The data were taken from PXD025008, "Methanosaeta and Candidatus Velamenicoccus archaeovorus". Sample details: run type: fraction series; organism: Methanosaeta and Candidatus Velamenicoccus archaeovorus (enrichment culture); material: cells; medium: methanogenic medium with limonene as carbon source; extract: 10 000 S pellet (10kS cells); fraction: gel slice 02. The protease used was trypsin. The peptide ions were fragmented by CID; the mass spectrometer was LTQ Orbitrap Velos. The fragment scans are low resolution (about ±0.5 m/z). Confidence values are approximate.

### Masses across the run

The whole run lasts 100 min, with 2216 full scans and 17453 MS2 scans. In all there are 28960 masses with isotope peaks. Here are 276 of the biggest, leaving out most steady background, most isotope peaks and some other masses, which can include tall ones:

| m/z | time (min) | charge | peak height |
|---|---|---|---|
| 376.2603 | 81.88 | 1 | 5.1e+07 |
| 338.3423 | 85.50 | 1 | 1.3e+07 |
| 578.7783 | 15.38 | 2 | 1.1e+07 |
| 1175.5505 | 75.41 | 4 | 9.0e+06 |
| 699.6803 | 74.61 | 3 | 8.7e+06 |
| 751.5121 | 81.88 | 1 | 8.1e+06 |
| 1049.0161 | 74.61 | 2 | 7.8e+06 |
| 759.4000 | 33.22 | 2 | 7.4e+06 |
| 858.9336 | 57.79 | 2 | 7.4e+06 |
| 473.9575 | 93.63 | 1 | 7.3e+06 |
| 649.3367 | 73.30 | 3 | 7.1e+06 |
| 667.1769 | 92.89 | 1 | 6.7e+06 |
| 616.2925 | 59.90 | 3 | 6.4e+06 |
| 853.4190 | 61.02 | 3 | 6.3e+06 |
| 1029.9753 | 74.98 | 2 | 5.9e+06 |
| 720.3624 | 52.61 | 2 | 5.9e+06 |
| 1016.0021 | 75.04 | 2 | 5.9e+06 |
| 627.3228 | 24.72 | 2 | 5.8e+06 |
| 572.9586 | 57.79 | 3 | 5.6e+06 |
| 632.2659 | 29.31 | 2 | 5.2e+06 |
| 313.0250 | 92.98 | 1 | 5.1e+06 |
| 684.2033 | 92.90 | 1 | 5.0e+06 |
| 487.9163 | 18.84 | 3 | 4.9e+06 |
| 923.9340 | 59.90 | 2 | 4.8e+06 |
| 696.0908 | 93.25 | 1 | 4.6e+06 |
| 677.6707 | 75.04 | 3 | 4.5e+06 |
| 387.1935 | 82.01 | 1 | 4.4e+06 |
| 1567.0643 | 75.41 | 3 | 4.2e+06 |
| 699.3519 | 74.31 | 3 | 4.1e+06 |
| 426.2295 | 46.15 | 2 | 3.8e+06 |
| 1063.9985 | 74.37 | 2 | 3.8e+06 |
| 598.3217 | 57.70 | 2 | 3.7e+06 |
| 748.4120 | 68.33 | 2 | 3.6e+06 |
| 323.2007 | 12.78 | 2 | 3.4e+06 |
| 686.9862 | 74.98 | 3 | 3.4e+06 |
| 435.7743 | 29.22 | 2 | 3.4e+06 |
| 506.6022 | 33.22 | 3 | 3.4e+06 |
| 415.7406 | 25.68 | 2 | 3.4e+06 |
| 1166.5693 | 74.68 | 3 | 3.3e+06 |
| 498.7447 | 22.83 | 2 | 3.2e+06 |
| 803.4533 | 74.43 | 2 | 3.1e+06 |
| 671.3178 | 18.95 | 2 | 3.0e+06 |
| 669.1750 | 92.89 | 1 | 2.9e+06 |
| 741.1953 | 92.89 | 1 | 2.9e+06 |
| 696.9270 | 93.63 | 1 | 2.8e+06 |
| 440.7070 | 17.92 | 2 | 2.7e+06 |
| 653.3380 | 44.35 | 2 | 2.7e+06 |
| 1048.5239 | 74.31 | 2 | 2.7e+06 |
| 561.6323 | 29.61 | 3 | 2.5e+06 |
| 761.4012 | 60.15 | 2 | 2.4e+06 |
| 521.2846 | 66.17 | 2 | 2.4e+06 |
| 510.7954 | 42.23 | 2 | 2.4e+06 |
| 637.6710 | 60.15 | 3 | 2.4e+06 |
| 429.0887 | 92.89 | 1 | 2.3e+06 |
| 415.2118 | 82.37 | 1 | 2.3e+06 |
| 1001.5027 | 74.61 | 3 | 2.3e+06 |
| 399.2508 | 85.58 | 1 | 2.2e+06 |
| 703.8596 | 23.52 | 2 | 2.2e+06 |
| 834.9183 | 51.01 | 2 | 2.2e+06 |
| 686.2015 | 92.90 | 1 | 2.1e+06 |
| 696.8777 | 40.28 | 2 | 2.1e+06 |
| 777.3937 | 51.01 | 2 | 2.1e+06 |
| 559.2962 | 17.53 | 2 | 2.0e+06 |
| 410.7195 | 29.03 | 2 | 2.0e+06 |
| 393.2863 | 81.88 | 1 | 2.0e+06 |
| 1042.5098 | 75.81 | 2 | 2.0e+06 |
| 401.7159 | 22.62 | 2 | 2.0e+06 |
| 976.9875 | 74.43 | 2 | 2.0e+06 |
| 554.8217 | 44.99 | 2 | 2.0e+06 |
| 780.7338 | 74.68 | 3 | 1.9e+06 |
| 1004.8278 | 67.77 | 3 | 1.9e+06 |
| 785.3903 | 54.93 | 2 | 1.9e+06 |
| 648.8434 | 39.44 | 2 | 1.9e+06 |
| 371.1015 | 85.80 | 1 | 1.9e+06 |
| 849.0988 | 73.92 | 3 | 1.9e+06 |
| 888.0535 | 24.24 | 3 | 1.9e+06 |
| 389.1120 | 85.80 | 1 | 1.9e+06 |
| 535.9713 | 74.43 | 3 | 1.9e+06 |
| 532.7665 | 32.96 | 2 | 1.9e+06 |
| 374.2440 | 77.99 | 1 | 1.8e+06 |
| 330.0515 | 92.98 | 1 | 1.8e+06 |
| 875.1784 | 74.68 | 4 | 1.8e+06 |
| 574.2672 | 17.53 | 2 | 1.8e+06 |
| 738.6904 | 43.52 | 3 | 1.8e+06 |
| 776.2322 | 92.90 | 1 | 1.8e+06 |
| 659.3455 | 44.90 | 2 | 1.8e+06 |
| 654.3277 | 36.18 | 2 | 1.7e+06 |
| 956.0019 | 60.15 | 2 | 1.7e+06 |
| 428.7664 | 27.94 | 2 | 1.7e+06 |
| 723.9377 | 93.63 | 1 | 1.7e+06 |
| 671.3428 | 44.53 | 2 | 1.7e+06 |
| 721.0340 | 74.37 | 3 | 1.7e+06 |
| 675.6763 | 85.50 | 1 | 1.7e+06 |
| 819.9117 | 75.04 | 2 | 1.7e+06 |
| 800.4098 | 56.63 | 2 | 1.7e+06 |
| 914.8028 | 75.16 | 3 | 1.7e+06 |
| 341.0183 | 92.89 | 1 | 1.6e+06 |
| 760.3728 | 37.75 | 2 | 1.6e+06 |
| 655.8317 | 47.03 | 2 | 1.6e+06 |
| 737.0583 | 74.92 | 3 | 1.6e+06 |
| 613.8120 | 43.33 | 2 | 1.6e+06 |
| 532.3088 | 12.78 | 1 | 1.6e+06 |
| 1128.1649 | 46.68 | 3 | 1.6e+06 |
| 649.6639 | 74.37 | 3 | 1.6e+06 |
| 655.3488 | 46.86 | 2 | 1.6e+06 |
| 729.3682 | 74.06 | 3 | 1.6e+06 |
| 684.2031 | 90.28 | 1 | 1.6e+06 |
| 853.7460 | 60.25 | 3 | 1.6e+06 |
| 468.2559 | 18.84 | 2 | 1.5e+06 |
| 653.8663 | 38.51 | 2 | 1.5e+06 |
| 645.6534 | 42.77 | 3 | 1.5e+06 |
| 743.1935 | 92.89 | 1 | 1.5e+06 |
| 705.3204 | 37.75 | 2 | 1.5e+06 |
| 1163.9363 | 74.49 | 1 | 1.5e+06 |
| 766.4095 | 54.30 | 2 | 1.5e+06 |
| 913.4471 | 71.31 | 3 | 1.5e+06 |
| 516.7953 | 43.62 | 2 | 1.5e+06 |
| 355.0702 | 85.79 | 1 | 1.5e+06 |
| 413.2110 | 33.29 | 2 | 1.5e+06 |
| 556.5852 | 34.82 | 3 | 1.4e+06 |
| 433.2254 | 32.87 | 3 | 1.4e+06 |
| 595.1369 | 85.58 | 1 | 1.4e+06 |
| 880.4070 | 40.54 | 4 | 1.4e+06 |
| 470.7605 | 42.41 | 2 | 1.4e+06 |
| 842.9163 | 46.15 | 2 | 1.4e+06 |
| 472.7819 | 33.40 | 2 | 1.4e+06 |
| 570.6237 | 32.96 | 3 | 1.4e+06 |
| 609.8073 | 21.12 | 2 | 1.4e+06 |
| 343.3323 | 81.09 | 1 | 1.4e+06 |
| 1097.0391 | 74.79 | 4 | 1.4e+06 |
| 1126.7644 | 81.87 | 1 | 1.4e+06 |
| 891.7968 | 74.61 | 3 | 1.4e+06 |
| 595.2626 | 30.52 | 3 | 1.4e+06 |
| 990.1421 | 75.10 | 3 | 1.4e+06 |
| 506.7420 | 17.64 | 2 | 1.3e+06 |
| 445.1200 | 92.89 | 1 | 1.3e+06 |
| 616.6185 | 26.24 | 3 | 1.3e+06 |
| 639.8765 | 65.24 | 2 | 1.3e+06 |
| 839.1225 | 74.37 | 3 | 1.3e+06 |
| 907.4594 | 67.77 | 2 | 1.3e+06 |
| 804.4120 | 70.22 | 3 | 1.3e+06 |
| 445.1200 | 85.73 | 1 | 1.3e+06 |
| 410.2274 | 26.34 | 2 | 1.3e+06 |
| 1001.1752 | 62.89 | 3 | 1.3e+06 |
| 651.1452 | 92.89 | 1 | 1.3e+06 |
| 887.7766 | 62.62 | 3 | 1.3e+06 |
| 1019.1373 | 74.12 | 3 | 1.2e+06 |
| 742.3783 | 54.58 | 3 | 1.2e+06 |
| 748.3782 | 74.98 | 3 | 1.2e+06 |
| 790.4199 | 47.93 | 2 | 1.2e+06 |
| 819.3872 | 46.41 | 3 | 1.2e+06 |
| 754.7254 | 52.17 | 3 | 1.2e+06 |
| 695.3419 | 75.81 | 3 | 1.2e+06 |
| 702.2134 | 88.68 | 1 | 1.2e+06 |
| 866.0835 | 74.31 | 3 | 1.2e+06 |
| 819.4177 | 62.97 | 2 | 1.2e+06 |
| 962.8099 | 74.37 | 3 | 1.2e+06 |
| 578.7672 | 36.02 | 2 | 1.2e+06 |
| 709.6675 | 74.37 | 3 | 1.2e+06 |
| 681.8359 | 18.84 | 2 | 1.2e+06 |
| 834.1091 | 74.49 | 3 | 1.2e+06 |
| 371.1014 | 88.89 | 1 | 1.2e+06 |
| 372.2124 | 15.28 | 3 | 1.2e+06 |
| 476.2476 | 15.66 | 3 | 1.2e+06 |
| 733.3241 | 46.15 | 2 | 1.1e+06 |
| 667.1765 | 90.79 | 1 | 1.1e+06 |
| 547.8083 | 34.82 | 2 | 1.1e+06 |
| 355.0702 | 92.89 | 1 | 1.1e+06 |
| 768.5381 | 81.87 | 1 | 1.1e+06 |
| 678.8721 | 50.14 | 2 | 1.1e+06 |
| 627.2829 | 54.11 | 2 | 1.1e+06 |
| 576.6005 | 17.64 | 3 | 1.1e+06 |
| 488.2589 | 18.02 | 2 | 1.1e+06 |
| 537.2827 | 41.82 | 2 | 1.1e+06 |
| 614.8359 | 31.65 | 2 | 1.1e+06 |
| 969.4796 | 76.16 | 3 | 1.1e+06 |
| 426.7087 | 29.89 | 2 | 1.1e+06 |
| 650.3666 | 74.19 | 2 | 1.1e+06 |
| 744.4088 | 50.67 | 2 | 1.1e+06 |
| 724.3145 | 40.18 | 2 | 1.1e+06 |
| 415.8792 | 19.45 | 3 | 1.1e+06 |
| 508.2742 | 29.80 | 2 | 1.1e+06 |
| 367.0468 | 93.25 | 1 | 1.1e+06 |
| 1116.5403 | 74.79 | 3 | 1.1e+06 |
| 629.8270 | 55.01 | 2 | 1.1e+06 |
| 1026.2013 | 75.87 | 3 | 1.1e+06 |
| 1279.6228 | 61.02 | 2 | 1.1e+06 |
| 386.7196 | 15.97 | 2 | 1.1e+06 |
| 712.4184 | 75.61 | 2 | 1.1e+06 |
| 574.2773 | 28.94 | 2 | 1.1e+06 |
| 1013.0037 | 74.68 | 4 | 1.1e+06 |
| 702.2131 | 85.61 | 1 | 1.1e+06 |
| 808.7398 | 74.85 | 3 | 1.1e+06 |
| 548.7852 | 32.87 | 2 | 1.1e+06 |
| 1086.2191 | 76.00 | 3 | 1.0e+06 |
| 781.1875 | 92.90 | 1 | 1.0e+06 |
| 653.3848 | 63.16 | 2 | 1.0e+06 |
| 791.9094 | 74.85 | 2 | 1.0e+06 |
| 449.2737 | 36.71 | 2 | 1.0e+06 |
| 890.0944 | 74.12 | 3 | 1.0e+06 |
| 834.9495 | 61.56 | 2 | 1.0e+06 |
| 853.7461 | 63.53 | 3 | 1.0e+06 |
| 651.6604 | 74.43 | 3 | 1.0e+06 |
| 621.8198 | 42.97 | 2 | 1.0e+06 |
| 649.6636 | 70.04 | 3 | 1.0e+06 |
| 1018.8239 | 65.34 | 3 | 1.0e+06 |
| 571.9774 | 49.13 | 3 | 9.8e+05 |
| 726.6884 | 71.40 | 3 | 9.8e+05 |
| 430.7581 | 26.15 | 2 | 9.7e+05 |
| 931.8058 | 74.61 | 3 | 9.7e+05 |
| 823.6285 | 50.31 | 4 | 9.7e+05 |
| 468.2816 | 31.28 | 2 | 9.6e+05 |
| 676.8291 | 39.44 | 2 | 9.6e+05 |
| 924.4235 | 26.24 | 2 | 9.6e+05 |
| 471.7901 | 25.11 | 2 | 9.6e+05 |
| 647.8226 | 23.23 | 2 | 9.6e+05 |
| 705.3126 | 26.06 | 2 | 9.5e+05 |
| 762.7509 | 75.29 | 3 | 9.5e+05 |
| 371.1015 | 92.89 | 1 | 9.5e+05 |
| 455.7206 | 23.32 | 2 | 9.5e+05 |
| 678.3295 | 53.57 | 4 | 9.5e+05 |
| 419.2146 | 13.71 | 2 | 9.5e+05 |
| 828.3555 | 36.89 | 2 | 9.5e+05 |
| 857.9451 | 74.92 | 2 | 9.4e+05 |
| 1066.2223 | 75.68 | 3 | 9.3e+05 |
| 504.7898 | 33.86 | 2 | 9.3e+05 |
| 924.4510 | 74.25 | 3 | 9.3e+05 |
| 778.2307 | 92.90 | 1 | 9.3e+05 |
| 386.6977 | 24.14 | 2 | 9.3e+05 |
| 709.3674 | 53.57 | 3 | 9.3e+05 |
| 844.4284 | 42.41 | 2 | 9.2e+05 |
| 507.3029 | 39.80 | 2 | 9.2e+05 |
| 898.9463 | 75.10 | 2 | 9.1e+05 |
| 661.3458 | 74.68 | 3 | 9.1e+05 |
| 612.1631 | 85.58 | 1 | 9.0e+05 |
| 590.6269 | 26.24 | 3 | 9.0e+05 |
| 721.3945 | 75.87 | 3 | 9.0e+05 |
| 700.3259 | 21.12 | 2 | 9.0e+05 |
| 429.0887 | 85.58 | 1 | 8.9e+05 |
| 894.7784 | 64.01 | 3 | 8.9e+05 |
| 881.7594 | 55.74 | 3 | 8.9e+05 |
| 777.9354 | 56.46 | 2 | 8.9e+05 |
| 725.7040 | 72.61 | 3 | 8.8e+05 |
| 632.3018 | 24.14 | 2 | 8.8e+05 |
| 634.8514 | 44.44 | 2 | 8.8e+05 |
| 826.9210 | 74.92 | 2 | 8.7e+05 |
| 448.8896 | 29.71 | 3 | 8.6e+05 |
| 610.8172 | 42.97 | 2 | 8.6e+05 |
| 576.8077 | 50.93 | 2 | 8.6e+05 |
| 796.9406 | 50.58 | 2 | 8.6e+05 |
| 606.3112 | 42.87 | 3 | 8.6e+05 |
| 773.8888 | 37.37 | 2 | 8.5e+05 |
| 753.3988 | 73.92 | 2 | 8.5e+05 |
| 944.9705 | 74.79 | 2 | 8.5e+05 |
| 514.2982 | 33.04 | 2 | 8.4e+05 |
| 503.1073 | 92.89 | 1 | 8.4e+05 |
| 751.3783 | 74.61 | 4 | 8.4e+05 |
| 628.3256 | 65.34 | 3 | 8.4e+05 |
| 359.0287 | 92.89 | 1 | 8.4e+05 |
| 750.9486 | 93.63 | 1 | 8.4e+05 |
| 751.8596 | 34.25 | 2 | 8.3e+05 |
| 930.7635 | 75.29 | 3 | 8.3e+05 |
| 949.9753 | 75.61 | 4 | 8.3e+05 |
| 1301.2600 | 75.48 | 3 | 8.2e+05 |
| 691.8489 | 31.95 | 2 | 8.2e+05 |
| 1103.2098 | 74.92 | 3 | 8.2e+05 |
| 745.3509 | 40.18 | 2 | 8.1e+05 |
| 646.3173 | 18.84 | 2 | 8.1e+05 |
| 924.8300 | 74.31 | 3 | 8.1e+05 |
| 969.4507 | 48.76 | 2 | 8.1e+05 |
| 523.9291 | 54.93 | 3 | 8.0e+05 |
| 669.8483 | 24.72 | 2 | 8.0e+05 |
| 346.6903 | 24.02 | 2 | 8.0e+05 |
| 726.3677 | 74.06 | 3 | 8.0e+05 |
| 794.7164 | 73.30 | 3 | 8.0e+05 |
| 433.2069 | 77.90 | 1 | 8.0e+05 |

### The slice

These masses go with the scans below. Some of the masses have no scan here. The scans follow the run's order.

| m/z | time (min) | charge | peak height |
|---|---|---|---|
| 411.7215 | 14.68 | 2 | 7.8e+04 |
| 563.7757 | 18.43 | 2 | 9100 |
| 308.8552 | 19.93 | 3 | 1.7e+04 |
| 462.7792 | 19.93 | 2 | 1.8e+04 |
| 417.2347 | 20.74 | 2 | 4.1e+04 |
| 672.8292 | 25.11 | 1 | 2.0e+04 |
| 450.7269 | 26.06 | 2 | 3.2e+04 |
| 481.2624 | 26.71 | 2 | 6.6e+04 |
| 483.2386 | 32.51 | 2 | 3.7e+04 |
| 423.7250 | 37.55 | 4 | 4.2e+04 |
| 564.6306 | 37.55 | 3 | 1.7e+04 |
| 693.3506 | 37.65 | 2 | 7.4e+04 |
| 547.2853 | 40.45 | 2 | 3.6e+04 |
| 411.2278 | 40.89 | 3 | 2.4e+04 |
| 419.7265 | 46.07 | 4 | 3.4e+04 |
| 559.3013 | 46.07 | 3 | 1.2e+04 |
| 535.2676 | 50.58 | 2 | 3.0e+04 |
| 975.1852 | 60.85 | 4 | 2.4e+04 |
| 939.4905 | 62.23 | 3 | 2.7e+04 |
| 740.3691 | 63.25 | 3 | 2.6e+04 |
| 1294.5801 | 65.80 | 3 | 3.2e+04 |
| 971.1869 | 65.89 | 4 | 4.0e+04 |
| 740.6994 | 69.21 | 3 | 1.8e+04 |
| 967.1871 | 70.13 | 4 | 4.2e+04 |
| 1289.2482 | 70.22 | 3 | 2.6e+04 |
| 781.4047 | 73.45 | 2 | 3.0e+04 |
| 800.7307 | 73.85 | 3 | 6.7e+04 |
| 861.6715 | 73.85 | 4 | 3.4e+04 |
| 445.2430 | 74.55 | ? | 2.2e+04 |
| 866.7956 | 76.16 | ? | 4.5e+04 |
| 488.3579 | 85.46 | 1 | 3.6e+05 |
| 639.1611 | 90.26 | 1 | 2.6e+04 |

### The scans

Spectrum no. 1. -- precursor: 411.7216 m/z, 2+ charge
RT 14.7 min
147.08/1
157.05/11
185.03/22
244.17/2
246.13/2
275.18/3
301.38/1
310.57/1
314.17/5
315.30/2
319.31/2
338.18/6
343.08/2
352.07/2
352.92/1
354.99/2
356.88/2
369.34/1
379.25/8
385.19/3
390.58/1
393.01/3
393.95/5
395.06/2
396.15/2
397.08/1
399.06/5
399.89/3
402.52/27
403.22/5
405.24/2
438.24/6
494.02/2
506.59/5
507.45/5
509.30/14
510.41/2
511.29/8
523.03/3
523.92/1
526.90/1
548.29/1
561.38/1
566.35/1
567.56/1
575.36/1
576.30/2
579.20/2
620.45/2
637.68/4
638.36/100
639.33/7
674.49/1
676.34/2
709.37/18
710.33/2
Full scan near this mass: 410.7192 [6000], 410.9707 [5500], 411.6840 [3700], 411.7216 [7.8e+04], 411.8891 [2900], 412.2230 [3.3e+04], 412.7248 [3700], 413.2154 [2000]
Best candidate: LAEAYGAK
Match confidence: near certain
Runners-up: none found
Fragment annotation: 157.05 is a2+, 185.03 is b2+, 275.18 is y3+, 314.17 is b3+, 385.19 is b4+, 402.52 is parent-H2O++, 438.24 is y4+, 509.30 is y5+, 510.41 is y5+ isotope, 638.36 is y6+, 639.33 is y6+ isotope, 709.37 is y7+, 710.33 is y7+ isotope

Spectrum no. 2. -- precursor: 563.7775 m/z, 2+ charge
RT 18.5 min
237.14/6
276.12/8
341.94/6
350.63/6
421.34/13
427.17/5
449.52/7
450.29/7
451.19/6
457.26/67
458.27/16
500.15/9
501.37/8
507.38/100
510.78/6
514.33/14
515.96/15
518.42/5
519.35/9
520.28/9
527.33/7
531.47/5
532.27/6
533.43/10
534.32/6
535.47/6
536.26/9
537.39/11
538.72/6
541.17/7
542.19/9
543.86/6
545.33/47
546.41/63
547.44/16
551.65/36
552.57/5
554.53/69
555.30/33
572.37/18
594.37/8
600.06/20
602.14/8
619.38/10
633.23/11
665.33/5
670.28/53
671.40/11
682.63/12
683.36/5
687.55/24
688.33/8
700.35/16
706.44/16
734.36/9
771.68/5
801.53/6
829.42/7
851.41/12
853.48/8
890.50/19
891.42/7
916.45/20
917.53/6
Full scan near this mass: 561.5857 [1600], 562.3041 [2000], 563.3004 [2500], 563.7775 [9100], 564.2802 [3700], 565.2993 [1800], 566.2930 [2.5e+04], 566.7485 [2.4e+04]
Best candidate: LPSEQDPQGR
Match confidence: near certain
Runners-up: none found
Fragment annotation: 427.17 is b4+, 457.26 is y4+, 458.27 is y4+ isotope, 507.38 is y9++, 527.33 is a5+, 554.53 is parent-H2O++, 572.37 is y5+, 670.28 is b6+, 671.40 is b6+ isotope, 683.36 is y6-NH3+, 700.35 is y6+, 829.42 is y7+, 916.45 is y8+, 917.53 is y8+ isotope

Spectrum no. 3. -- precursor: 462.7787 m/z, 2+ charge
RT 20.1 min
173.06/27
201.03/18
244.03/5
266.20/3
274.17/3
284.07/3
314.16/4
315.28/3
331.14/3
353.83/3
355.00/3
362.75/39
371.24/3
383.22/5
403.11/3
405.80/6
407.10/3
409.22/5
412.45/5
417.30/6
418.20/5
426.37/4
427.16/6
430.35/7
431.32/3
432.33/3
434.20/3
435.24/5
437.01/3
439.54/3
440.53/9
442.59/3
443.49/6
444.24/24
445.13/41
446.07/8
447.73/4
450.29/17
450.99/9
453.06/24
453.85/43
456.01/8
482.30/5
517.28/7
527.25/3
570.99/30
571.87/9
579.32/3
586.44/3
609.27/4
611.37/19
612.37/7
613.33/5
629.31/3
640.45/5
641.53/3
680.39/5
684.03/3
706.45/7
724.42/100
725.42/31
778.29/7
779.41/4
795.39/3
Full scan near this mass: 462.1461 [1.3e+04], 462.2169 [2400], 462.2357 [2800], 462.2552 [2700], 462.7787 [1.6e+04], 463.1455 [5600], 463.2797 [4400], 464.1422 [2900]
Best candidate: TVIEVVHK
Match confidence: near certain
Runners-up: none found
Fragment annotation: 173.06 is a2+, 201.03 is b2+, 266.20 is y2-H2O+, 284.07 is y2+, 314.16 is b3+, 362.75 is y6++, 383.22 is y3+, 453.85 is parent-H2O++, 482.30 is y4+, 611.37 is y5+, 612.37 is y5+ isotope, 706.45 is y6-H2O+, 724.42 is y6+, 725.42 is y6+ isotope, 778.29 is b7+, 779.41 is b7+ isotope

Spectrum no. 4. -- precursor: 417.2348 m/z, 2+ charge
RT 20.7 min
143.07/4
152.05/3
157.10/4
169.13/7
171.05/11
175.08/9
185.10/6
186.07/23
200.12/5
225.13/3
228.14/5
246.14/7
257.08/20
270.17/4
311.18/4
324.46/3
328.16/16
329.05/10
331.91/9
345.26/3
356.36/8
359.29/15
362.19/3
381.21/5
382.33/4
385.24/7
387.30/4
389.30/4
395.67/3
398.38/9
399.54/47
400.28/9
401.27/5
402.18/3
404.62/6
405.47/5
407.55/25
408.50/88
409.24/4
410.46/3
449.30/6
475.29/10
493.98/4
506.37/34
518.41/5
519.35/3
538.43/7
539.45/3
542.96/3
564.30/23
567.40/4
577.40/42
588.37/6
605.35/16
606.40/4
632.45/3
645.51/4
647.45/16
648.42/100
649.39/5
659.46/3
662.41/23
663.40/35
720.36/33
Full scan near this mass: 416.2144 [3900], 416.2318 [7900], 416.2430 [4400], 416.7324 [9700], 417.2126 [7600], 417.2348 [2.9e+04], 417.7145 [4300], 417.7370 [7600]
Best candidate: GQAAFIAR
Match confidence: near certain
Runners-up: none found
Fragment annotation: 157.10 is y1-H2O+, 169.13 is b2-NH3+, 175.08 is y1+, 186.07 is b2+, 228.14 is y2-H2O+, 246.14 is y2+, 257.08 is b3+, 311.18 is b4-NH3+, 328.16 is b4+, 359.29 is y3+, 408.50 is parent-H2O++, 475.29 is b5+, 506.37 is y4+, 577.40 is y5+, 588.37 is b6+, 648.42 is y6+, 649.39 is y6+ isotope, 659.46 is b7+

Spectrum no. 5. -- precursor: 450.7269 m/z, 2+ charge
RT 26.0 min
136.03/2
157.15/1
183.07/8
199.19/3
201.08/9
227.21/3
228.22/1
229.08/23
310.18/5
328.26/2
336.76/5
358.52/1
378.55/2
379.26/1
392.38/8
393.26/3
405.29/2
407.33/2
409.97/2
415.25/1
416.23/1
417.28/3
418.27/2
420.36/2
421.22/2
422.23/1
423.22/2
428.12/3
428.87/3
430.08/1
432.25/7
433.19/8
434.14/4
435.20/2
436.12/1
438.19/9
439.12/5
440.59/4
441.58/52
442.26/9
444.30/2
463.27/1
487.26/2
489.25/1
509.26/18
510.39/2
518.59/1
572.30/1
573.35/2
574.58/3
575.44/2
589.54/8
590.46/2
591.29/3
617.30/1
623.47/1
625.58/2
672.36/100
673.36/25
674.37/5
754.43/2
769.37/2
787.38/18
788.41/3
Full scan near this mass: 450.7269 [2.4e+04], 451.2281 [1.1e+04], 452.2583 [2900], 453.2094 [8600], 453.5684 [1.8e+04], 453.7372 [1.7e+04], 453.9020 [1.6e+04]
Best candidate: LDYAQYK
Match confidence: near certain
Runners-up: none found
Fragment annotation: 201.08 is a2+, 229.08 is b2+, 310.18 is y2+, 336.76 is y5++, 438.19 is y3+, 441.58 is parent-H2O++, 509.26 is y4+, 510.39 is y4+ isotope, 573.35 is b5-H2O+, 591.29 is b5+, 672.36 is y5+, 673.36 is y5+ isotope, 769.37 is y6-H2O+, 787.38 is y6+, 788.41 is y6+ isotope

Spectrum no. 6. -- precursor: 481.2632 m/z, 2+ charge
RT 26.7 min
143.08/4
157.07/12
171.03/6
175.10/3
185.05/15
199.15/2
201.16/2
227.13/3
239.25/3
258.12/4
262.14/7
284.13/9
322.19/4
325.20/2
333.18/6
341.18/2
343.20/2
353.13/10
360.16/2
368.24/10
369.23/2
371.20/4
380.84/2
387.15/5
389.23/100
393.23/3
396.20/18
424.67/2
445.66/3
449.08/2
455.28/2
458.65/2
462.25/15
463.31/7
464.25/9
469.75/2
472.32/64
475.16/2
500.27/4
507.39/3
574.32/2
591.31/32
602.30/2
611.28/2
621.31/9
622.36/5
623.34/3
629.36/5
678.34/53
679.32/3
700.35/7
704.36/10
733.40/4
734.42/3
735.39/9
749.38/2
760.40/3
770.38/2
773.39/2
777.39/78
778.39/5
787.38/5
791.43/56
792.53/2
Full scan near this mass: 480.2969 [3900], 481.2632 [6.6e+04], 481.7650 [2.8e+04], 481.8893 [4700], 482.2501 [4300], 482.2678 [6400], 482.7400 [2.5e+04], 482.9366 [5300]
Best candidate: AIVGNNAFR
Match confidence: near certain
Runners-up: none found
Fragment annotation: 157.07 is a2+ or y1-H2O+, 175.10 is y1+, 185.05 is b2+, 284.13 is b3+, 322.19 is y2+, 341.18 is b4+, 389.23 is y7++, 393.23 is y3+, 455.28 is b5+, 472.32 is parent-H2O++, 507.39 is y4+, 621.31 is y5+, 678.34 is y6+, 679.32 is y6+ isotope, 760.40 is y7-NH3+, 770.38 is b8-NH3+, 777.39 is y7+, 778.39 is y7+ isotope, 787.38 is b8+

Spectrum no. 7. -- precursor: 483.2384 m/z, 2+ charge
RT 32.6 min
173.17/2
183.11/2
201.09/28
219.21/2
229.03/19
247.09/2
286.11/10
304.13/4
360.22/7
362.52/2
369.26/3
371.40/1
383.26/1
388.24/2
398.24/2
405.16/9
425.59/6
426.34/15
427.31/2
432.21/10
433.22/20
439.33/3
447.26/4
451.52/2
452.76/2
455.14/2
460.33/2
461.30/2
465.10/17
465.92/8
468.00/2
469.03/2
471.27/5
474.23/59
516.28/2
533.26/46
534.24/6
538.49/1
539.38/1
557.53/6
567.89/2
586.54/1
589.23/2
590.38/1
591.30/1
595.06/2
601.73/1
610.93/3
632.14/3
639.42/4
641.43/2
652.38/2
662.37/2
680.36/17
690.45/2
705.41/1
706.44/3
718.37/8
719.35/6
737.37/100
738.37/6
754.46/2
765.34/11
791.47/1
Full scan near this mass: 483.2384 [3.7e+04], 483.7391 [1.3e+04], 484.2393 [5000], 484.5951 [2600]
Best candidate: DLGFTQER
Match confidence: near certain
Runners-up: none found
Fragment annotation: 201.09 is a2+, 229.03 is b2+, 286.11 is b3+, 304.13 is y2+, 369.26 is y6++, 405.16 is a4+, 432.21 is y3+, 433.22 is b4+, 474.23 is parent-H2O++, 533.26 is y4+, 534.24 is b5+, 680.36 is y5+, 737.37 is y6+, 738.37 is y6+ isotope

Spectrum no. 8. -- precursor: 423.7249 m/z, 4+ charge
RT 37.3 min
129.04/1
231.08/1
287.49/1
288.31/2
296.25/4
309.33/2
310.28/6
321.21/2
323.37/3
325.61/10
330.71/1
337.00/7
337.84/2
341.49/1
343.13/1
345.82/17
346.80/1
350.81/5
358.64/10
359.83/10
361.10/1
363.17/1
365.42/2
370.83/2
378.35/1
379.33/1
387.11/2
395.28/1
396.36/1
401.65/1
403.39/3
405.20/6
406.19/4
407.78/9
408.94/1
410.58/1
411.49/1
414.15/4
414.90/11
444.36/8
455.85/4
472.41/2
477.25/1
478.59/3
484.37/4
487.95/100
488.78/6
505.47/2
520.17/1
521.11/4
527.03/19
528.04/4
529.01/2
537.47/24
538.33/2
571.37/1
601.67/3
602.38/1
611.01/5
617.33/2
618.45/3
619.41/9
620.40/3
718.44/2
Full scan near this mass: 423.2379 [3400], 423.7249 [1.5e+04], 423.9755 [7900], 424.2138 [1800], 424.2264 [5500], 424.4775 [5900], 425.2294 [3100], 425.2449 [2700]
Best candidate: IKTEFVSM(ox)VSHELR
Match confidence: near certain
Runners-up: none found
Fragment annotation: 310.28 is b5++, 321.21 is y5++, 325.61 is y8+++, 358.64 is y9+++, 370.83 is y6++, 403.39 is b7++, 407.78 is y10+++, 472.41 is b4+, 487.95 is y8++, 537.47 is y9++, 611.01 is y10++, 619.41 is b5+, 620.40 is b5+ isotope

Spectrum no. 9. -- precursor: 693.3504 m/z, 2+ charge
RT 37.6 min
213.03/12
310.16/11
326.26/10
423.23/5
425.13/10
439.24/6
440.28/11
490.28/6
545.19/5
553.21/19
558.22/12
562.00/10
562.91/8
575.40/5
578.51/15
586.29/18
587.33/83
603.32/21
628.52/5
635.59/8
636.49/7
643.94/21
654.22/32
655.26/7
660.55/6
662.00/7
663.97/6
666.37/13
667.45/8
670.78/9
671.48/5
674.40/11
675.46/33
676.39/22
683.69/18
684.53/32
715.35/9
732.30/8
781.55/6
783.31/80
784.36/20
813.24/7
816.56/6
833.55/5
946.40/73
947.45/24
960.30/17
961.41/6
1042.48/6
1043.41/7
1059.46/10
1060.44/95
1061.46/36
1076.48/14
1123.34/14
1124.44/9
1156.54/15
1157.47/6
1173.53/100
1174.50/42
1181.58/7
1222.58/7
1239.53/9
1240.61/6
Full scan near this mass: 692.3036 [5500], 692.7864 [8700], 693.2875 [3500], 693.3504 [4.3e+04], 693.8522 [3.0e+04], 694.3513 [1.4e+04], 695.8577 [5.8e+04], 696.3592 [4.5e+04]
Best candidate: VLLNYETNEYK
Match confidence: near certain
Runners-up: none found
Fragment annotation: 213.03 is b2+, 310.16 is y2+, 326.26 is b3+, 423.23 is b4-NH3+, 439.24 is y3+, 440.28 is b4+, 553.21 is y4+, 575.40 is a5+, 586.29 is b5-NH3+, 587.33 is y9++, 603.32 is b5+, 643.94 is y10++, 654.22 is y5+, 655.26 is y5+ isotope, 684.53 is parent-H2O++, 715.35 is b6-NH3+, 732.30 is b6+, 783.31 is y6+, 784.36 is y6+ isotope, 833.55 is b7+, 946.40 is y7+, 947.45 is b8+, 1042.48 is y8-H2O+, 1043.41 is y8-NH3+, 1059.46 is b9-NH3+, 1060.44 is y8+, 1061.46 is y8+ isotope, 1076.48 is b9+, 1156.54 is y9-NH3+, 1157.47 is y9-NH3+ isotope, 1173.53 is y9+, 1174.50 is y9+ isotope, 1222.58 is b10-NH3+, 1239.53 is b10+, 1240.61 is b10+ isotope

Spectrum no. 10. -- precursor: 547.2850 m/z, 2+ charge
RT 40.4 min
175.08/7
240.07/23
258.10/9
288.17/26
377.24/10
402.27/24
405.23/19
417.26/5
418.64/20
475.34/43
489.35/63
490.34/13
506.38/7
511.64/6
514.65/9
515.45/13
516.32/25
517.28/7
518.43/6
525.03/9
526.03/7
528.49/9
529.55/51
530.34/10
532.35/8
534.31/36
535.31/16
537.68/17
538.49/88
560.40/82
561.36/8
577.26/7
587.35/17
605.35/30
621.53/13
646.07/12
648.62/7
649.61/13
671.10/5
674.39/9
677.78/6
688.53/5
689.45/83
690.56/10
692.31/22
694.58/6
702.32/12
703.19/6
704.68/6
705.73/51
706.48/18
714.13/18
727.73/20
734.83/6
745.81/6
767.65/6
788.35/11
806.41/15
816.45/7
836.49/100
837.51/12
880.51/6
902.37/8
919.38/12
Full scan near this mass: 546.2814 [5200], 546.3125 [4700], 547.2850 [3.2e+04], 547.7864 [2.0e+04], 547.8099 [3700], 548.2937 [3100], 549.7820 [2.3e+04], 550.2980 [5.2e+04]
Best candidate: GSIFEASNLR
Match confidence: near certain
Runners-up: none found
Fragment annotation: 175.08 is y1+, 258.10 is b3+, 288.17 is y2+, 377.24 is a4+, 402.27 is y3+, 405.23 is b4+, 475.34 is y8++, 489.35 is y4+, 490.34 is y4+ isotope, 506.38 is a5+, 516.32 is b5-H2O+, 534.31 is b5+, 535.31 is b5+ isotope, 538.49 is parent-H2O++, 560.40 is y5+, 561.36 is y5+ isotope, 577.26 is a6+, 587.35 is b6-H2O+, 605.35 is b6+, 674.39 is b7-H2O+, 689.45 is y6+, 690.56 is y6+ isotope, 692.31 is b7+, 788.35 is b8-H2O+, 806.41 is b8+, 836.49 is y7+, 837.51 is y7+ isotope, 919.38 is b9+

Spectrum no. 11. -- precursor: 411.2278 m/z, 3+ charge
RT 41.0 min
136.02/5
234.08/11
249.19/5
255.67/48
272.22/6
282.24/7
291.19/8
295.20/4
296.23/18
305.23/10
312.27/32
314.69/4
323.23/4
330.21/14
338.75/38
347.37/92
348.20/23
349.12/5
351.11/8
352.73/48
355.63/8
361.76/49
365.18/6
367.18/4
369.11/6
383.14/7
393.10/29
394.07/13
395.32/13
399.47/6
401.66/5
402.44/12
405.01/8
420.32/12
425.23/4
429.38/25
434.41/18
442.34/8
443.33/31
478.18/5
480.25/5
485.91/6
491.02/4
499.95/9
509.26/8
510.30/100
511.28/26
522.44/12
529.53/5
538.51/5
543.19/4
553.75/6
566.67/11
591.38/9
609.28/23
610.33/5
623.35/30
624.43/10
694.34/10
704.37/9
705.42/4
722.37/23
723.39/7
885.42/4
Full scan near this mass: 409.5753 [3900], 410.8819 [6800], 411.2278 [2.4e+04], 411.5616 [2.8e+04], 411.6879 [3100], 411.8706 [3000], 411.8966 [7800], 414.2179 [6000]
Best candidate: GVHDLSLYISK
Match confidence: near certain
Runners-up: none found
Fragment annotation: 136.02 is immonium Y, 234.08 is y2+, 255.67 is y4++, 296.23 is b6-H2O++, 305.23 is b6++, 312.27 is y5++, 330.21 is y3-NH3+, 352.73 is b7-H2O++, 355.63 is y6++, 361.76 is b7++, 434.41 is b8-H2O++, 443.33 is b8++, 499.95 is b9++, 510.30 is y4+, 511.28 is y4+ isotope, 538.51 is y9++, 543.19 is b10++, 609.28 is b6+, 610.33 is b6+ isotope, 623.35 is y5+, 624.43 is y5+ isotope, 704.37 is b7-H2O+, 705.42 is b7-H2O+ isotope, 722.37 is b7+, 723.39 is b7+ isotope, 885.42 is b8+

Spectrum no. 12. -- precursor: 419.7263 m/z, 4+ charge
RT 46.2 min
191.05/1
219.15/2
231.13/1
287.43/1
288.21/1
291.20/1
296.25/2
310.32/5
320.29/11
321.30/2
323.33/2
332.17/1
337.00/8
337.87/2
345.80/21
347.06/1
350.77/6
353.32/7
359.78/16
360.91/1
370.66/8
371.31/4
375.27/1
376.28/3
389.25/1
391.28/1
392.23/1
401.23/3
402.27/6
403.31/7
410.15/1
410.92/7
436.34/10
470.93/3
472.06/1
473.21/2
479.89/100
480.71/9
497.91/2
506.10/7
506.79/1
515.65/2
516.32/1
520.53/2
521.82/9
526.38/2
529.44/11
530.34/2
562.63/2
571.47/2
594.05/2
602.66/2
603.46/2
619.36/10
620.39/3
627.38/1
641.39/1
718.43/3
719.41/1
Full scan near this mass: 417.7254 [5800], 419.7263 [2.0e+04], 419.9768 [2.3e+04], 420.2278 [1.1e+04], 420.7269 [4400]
Compared with scan 8, this peptide measures about 15.99 Da lighter. Shared peaks include scan 8's b5+, b5++, b7++ and y6++. Shifted by that mass, divided by the ion's charge: that scan's y8++ to 479.89, y8+++ to 320.29, y9++ to 529.44.
Best candidate: IKTEFVSMVSHELR
Match confidence: near certain
Runners-up: none found
Fragment annotation: 310.32 is b5++, 320.29 is y8+++, 359.78 is b6++, 370.66 is y6++, 403.31 is b7++, 436.34 is y7++, 479.89 is y8++, 521.82 is y13+++, 529.44 is y9++, 619.36 is b5+, 620.39 is b5+ isotope, 718.43 is b6+, 719.41 is b6+ isotope

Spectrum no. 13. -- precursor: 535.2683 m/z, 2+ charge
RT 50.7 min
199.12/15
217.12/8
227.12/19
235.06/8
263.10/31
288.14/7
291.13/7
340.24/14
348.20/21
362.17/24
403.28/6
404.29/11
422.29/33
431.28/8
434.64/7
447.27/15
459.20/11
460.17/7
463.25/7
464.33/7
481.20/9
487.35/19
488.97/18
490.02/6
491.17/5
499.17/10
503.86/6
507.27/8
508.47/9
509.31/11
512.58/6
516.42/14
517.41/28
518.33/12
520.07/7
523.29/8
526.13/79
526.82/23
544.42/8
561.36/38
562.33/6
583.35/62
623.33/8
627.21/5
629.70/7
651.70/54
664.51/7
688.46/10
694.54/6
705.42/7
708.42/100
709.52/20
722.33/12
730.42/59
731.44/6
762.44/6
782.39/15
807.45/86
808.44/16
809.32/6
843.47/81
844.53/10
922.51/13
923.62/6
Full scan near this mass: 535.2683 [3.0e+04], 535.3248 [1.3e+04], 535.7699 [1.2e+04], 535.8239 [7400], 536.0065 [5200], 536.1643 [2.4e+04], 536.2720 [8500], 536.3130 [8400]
Best candidate: FDVFNVGSGK
Match confidence: near certain
Runners-up: none found
Fragment annotation: 235.06 is a2+, 263.10 is b2+, 291.13 is y3+, 348.20 is y4+, 362.17 is b3+, 404.29 is y8++, 447.27 is y5+, 481.20 is a4+, 509.31 is b4+, 526.13 is parent-H2O++, 561.36 is y6+, 562.33 is y6+ isotope, 623.33 is b5+, 705.42 is b6-NH3+, 708.42 is y7+, 709.52 is y7+ isotope, 722.33 is b6+, 762.44 is b7-NH3+, 807.45 is y8+, 808.44 is y8+ isotope, 922.51 is y9+, 923.62 is y9+ isotope

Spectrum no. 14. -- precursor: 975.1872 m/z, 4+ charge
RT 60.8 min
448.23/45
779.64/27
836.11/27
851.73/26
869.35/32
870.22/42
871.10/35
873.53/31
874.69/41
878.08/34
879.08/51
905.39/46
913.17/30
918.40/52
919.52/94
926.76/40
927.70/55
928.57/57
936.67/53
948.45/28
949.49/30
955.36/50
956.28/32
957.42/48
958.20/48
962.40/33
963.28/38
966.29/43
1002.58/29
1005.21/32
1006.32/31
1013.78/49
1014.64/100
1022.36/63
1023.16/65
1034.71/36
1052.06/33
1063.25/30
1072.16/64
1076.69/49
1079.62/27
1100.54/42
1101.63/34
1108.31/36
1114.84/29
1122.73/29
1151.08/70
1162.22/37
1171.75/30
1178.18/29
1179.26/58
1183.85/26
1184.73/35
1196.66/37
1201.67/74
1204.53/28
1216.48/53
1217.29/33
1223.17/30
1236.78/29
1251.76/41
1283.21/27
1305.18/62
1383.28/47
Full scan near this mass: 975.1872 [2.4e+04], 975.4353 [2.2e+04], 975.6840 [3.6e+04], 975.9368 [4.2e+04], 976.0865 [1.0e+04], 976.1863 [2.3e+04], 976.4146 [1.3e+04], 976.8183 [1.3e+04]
Best candidate: DVSENTEYDKMTIQTVTADSIM(ox)M(ox)NNEDNDITLSK
Match confidence: toss-up
Runners-up: DVSENTEYDKM(ox)TIQTVTADSIMM(ox)NNEDNDITLSK, long shot; DVSENTEYDKM(ox)TIQTVTADSIM(ox)MNNEDNDITLSK, long shot
Fragment annotation for the first candidate: 448.23 is y4+, 905.39 is y8+, 949.49 is y25+++, 1022.36 is y18++, 1034.71 is y9+, 1072.16 is y19++, 1114.84 is b20++, 1122.73 is y20++, 1171.75 is b21++

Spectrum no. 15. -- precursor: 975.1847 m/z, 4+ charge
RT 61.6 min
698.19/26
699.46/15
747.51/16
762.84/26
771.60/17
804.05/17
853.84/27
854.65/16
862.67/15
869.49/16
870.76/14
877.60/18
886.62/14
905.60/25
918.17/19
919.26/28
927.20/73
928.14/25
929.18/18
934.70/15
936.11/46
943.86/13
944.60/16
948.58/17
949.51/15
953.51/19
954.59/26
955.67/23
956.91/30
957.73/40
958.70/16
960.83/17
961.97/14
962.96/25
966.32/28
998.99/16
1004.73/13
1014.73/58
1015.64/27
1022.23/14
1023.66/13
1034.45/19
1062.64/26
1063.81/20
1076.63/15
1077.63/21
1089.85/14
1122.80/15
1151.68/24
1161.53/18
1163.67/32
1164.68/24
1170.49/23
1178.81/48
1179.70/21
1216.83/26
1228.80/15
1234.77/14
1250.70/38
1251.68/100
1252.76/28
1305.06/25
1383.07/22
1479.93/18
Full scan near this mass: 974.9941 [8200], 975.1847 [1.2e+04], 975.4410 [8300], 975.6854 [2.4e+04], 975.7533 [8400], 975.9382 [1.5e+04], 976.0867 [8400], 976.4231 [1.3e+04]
Best candidate: DVSENTEYDKM(ox)TIQTVTADSIM(ox)MNNEDNDITLSK
Match confidence: toss-up
Runners-up: DVSENTEYDKM(ox)TIQTVTADSIMM(ox)NNEDNDITLSK, toss-up
Fragment annotation for the first candidate: 886.62 is b15++, 905.60 is y8+, 936.11 is b16++, 1014.73 is y18++, 1022.23 is b18++, 1034.45 is y9+, 1178.81 is y21++

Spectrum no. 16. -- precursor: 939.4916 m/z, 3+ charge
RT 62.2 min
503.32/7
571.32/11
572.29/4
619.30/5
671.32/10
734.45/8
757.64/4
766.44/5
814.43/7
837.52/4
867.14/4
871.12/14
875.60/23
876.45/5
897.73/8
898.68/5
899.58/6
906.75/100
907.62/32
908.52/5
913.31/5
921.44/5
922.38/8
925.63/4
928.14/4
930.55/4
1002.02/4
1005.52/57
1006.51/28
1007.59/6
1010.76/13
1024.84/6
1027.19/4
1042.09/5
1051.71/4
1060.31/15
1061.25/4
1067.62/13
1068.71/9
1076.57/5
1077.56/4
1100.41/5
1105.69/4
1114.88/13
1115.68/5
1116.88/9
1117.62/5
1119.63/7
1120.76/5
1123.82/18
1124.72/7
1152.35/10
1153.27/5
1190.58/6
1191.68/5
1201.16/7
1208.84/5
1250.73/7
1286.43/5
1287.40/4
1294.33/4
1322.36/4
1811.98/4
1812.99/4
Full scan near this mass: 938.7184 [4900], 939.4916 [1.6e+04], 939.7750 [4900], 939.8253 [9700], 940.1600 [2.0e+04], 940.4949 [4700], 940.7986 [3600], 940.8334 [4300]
Best candidate: TGEILALVNRPAYDLNAPSSYPVEAR
Match confidence: near certain
Runners-up: none found
Fragment annotation: 503.32 is y9++, 571.32 is y5+, 572.29 is y5+ isotope, 734.45 is y6+, 757.64 is b14++, 871.12 is b16++, 875.60 is y16++, 906.75 is b17++, 1005.52 is y9+, 1006.51 is y9+ isotope, 1010.76 is y18++, 1042.09 is b20++, 1060.31 is y19++, 1067.62 is b10+, 1068.71 is b10+ isotope, 1076.57 is y10+, 1077.56 is y10+ isotope, 1114.88 is b21-H2O++, 1116.88 is y20++, 1123.82 is b21++, 1152.35 is y21++, 1190.58 is y11+, 1191.68 is y11+ isotope, 1208.84 is y22++, 1811.98 is b17+, 1812.99 is b17+ isotope

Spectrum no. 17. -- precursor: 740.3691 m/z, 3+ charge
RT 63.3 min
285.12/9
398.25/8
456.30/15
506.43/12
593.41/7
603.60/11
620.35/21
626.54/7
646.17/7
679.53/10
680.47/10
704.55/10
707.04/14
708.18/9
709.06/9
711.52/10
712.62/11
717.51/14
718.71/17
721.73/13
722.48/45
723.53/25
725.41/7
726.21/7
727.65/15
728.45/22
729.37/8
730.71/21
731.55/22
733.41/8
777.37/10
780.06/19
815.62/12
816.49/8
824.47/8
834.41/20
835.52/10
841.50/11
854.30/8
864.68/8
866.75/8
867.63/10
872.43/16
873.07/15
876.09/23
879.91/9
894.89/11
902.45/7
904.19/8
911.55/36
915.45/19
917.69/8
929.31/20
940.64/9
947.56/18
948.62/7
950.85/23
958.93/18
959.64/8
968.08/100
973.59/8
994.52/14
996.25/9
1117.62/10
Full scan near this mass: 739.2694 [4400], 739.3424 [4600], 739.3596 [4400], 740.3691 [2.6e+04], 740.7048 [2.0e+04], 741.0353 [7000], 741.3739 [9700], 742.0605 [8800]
Best candidate: NGIIAPDETTLDYVQQAASGR
Match confidence: very likely
Runners-up: none found
Fragment annotation: 285.12 is b3+, 398.25 is b4+, 717.51 is y7+, 876.09 is y16++, 879.91 is b16++, 902.45 is y17-H2O++, 911.55 is y17++ or b9+, 915.45 is b17++, 968.08 is y18++, 994.52 is b19++ or b10-H2O+

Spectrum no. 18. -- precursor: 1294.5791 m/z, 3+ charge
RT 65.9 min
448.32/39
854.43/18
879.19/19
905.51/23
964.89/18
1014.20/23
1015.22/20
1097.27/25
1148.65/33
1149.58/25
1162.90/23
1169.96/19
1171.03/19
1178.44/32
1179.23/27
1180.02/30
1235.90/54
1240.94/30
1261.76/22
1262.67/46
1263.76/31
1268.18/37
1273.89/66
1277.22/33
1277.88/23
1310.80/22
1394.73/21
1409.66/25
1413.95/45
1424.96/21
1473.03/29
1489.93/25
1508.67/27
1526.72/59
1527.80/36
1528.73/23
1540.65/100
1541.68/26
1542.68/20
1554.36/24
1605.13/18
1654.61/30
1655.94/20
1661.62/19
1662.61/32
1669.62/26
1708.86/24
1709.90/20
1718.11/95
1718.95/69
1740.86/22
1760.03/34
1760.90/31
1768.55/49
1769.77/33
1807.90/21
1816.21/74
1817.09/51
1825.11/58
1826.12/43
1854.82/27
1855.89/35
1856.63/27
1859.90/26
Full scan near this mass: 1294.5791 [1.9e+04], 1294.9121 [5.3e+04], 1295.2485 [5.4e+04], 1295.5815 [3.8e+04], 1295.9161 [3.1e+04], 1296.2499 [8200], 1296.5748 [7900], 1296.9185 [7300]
Best candidate: DVSENTEYDKMTIQTVTADSIMM(ox)NNEDNDITLSK
Match confidence: very likely
Runners-up: DVSENTEYDKMTIQTVTADSIM(ox)MNNEDNDITLSK, long shot
Fragment annotation for the first candidate: 448.32 is y4+, 905.51 is y8+, 1014.20 is b18++, 1148.65 is y10+, 1149.58 is y10+ isotope, 1178.44 is y21++, 1262.67 is y11+, 1263.76 is y11+ isotope, 1310.80 is b23++, 1409.66 is y12+, 1424.96 is b25++, 1473.03 is y26++, 1508.67 is b13-H2O+, 1526.72 is b13+, 1527.80 is b13+ isotope, 1540.65 is y13+, 1541.68 is y13+ isotope, 1554.36 is y27++, 1661.62 is b29++, 1669.62 is y29++, 1708.86 is b30-H2O++, 1718.11 is b30++, 1740.86 is y15+, 1768.55 is b31++, 1825.11 is b32++, 1854.82 is b16+, 1855.89 is y16+

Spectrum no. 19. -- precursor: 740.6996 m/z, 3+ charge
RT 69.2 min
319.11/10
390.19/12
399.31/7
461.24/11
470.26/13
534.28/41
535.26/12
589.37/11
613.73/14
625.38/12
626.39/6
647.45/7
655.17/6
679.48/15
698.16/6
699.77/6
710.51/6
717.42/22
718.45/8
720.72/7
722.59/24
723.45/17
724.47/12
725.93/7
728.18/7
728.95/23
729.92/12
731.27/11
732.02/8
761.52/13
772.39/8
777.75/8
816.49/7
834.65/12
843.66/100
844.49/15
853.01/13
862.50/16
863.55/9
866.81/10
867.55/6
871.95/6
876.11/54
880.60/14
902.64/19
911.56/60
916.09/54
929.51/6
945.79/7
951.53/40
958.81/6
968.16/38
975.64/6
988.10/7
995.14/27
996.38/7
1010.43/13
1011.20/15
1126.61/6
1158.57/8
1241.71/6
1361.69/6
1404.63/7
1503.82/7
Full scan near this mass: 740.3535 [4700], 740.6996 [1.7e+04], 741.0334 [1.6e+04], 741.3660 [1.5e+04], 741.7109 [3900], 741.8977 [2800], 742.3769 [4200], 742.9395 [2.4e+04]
Relative to scan 17, this peptide measures about 0.99 Da heavier. The peaks in common include that scan's y7+, y16++ and y18++.
Best candidate: N(deam)GIIAPDETTLDYVQQAASGR
Match confidence: very likely
Runners-up: none found
Fragment annotation: 319.11 is y3+, 390.19 is y4+, 399.31 is b4+, 461.24 is y5+, 470.26 is b5+, 589.37 is y6+, 655.17 is y12++, 717.42 is y7+, 718.45 is y7+ isotope, 876.11 is y16++, 880.60 is b16++, 902.64 is y17-H2O++, 911.56 is y17++, 916.09 is b17++, 951.53 is b18++, 968.16 is y18++, 995.14 is b19++, 1126.61 is b11+, 1241.71 is b12+, 1404.63 is b13+, 1503.82 is b14+

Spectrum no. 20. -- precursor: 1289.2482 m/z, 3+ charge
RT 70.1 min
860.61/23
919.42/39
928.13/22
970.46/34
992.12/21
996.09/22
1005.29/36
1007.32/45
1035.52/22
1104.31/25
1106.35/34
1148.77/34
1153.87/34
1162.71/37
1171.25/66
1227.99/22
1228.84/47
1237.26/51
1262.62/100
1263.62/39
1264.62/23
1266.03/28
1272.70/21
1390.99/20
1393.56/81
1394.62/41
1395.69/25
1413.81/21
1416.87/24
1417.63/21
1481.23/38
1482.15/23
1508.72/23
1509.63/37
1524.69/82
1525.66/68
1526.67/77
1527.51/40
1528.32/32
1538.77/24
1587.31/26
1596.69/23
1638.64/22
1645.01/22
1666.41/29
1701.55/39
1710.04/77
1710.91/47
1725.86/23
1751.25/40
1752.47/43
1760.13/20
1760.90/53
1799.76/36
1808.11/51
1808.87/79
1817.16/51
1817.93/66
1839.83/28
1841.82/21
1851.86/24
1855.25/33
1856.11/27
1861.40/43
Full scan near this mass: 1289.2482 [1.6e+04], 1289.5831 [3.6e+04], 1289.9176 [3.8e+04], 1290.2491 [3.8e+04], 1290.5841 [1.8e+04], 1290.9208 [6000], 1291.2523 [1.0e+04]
Compared with scan 18, the neutral mass is about 15.99 Da lighter. Recurring here: that scan's b13+, y10+ and y11+. Shifted by that mass, divided by the ion's charge: scan 18's b25++ to 1416.87, b30++ to 1710.04, b31++ to 1760.13, b32++ to 1817.16, y12+ to 1393.56.
Best candidate: DVSENTEYDKMTIQTVTADSIMMNNEDNDITLSK
Match confidence: very likely
Runners-up: none found
Fragment annotation: 928.13 is b16++, 1035.52 is b9-H2O+, 1148.77 is y10+, 1227.99 is b22-H2O++, 1237.26 is b22++, 1262.62 is y11+, 1263.62 is y11+ isotope, 1393.56 is y12+, 1394.62 is y12+ isotope, 1413.81 is b12+, 1416.87 is b25++, 1481.23 is b26++, 1508.72 is b13-H2O+, 1524.69 is y13+, 1525.66 is y13+ isotope, 1526.67 is b13+, 1527.51 is b13+ isotope, 1538.77 is b27++, 1710.04 is b30++, 1760.13 is b31++, 1817.16 is b32++, 1839.83 is y16+

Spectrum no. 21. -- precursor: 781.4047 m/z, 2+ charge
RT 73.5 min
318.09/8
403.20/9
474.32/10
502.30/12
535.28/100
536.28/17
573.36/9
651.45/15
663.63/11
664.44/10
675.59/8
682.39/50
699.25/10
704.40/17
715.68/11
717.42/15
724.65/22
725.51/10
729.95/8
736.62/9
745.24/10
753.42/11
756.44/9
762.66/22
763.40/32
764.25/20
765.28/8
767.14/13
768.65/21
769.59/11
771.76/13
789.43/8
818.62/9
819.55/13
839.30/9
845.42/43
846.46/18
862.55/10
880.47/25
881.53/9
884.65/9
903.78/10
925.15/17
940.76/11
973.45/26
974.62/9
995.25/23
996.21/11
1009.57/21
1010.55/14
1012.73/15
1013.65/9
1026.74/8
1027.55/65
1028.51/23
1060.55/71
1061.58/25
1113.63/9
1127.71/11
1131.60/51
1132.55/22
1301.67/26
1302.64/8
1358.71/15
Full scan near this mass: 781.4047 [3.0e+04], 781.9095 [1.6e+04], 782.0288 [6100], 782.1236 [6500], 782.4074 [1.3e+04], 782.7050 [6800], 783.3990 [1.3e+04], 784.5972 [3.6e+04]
Best candidate: IFGLASQYFPSFGK
Match confidence: near certain
Runners-up: none found
Fragment annotation: 318.09 is b3+, 403.20 is a4+, 474.32 is a5+, 502.30 is b5+, 535.28 is y5+, 536.28 is y5+ isotope, 651.45 is y12++, 682.39 is y6+, 717.42 is b7+, 845.42 is y7+, 846.46 is y7+ isotope, 862.55 is b8-H2O+, 880.47 is b8+, 881.53 is b8+ isotope, 973.45 is y8+, 974.62 is y8+ isotope, 1009.57 is b9-H2O+, 1027.55 is b9+, 1028.51 is b9+ isotope, 1060.55 is y9+, 1061.58 is y9+ isotope, 1131.60 is y10+, 1132.55 is y10+ isotope, 1301.67 is y12+, 1302.64 is y12+ isotope, 1358.71 is b12+

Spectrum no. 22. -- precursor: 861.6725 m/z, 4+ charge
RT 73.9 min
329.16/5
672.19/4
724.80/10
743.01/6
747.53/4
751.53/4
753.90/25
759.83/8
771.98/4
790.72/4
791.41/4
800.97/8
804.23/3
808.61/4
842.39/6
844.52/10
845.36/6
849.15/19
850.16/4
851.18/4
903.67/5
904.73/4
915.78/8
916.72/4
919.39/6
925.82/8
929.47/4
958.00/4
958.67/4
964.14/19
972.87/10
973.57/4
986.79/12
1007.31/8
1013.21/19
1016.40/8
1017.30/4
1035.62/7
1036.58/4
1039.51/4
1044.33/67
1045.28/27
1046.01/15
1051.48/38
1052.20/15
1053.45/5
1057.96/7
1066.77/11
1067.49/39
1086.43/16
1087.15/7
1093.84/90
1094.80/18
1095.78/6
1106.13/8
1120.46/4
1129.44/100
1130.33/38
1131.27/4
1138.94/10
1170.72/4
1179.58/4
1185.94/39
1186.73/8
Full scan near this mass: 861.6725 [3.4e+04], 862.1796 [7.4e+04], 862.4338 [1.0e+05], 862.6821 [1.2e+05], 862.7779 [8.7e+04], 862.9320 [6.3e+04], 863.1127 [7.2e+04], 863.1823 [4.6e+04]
Best candidate: no peptide assigned

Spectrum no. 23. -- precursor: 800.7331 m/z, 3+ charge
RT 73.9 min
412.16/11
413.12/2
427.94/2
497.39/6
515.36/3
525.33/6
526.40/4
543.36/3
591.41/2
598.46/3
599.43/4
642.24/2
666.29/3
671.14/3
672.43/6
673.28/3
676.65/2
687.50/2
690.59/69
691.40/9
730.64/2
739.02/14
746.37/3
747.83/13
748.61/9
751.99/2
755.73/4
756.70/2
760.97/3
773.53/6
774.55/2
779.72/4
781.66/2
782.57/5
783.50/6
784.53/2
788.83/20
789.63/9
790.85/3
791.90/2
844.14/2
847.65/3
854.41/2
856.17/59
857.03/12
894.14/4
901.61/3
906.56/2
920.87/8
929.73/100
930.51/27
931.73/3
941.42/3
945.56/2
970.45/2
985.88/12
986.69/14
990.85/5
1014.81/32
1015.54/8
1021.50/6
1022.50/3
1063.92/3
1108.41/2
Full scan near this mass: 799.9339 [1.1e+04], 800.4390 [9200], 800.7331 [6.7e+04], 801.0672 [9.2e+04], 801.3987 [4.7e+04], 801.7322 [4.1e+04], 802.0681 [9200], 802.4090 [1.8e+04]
Best candidate: EGWGLFTDDPSPEDRVPTLLR
Match confidence: near certain
Runners-up: none found
Fragment annotation: 412.16 is b4-H2O+, 413.12 is b4-H2O+ isotope, 543.36 is b5+, 598.46 is y10++, 599.43 is y5+, 690.59 is y12++, 739.02 is y19+++ or y13-H2O++, 747.83 is y13++, 854.41 is y7+, 856.17 is y15++, 929.73 is y16++, 985.88 is y17++, 1014.81 is y18++, 1021.50 is b9+, 1022.50 is b9+ isotope

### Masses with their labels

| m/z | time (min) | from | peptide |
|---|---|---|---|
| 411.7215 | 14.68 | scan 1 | LAEAYGAK |
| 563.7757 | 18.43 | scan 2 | LPSEQDPQGR |
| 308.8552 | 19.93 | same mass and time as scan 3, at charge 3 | TVIEVVHK |
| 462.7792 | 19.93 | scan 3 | TVIEVVHK |
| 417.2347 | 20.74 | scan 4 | GQAAFIAR |
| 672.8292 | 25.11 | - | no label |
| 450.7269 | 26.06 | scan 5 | LDYAQYK |
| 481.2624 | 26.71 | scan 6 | AIVGNNAFR |
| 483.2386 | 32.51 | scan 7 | DLGFTQER |
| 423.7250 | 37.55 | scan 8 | IKTEFVSM(ox)VSHELR |
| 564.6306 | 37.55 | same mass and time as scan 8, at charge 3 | IKTEFVSM(ox)VSHELR |
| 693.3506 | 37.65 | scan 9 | VLLNYETNEYK |
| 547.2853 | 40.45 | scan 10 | GSIFEASNLR |
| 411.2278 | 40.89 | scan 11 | GVHDLSLYISK |
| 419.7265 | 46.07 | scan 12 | IKTEFVSMVSHELR |
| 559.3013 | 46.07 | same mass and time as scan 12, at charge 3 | IKTEFVSMVSHELR |
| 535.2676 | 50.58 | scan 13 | FDVFNVGSGK |
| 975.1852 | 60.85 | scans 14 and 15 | DVSENTEYDKM(ox)TIQTVTADSIM(ox)MNNEDNDITLSK (site uncertain) |
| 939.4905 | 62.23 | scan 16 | TGEILALVNRPAYDLNAPSSYPVEAR |
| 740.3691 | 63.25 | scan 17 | NGIIAPDETTLDYVQQAASGR |
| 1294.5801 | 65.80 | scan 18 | DVSENTEYDKMTIQTVTADSIMM(ox)NNEDNDITLSK (site uncertain) |
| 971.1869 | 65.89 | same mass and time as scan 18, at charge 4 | DVSENTEYDKMTIQTVTADSIMM(ox)NNEDNDITLSK (site uncertain) |
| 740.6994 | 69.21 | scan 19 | N(deam)GIIAPDETTLDYVQQAASGR |
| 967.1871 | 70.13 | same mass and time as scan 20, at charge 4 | DVSENTEYDKMTIQTVTADSIMMNNEDNDITLSK |
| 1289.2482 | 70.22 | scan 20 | DVSENTEYDKMTIQTVTADSIMMNNEDNDITLSK |
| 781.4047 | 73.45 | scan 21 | IFGLASQYFPSFGK |
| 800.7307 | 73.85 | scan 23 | EGWGLFTDDPSPEDRVPTLLR |
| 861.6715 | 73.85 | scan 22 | no label |
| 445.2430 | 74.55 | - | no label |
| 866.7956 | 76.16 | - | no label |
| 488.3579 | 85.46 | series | likely a PEG-type polymer or detergent, one of a series with steps of C2H4O |
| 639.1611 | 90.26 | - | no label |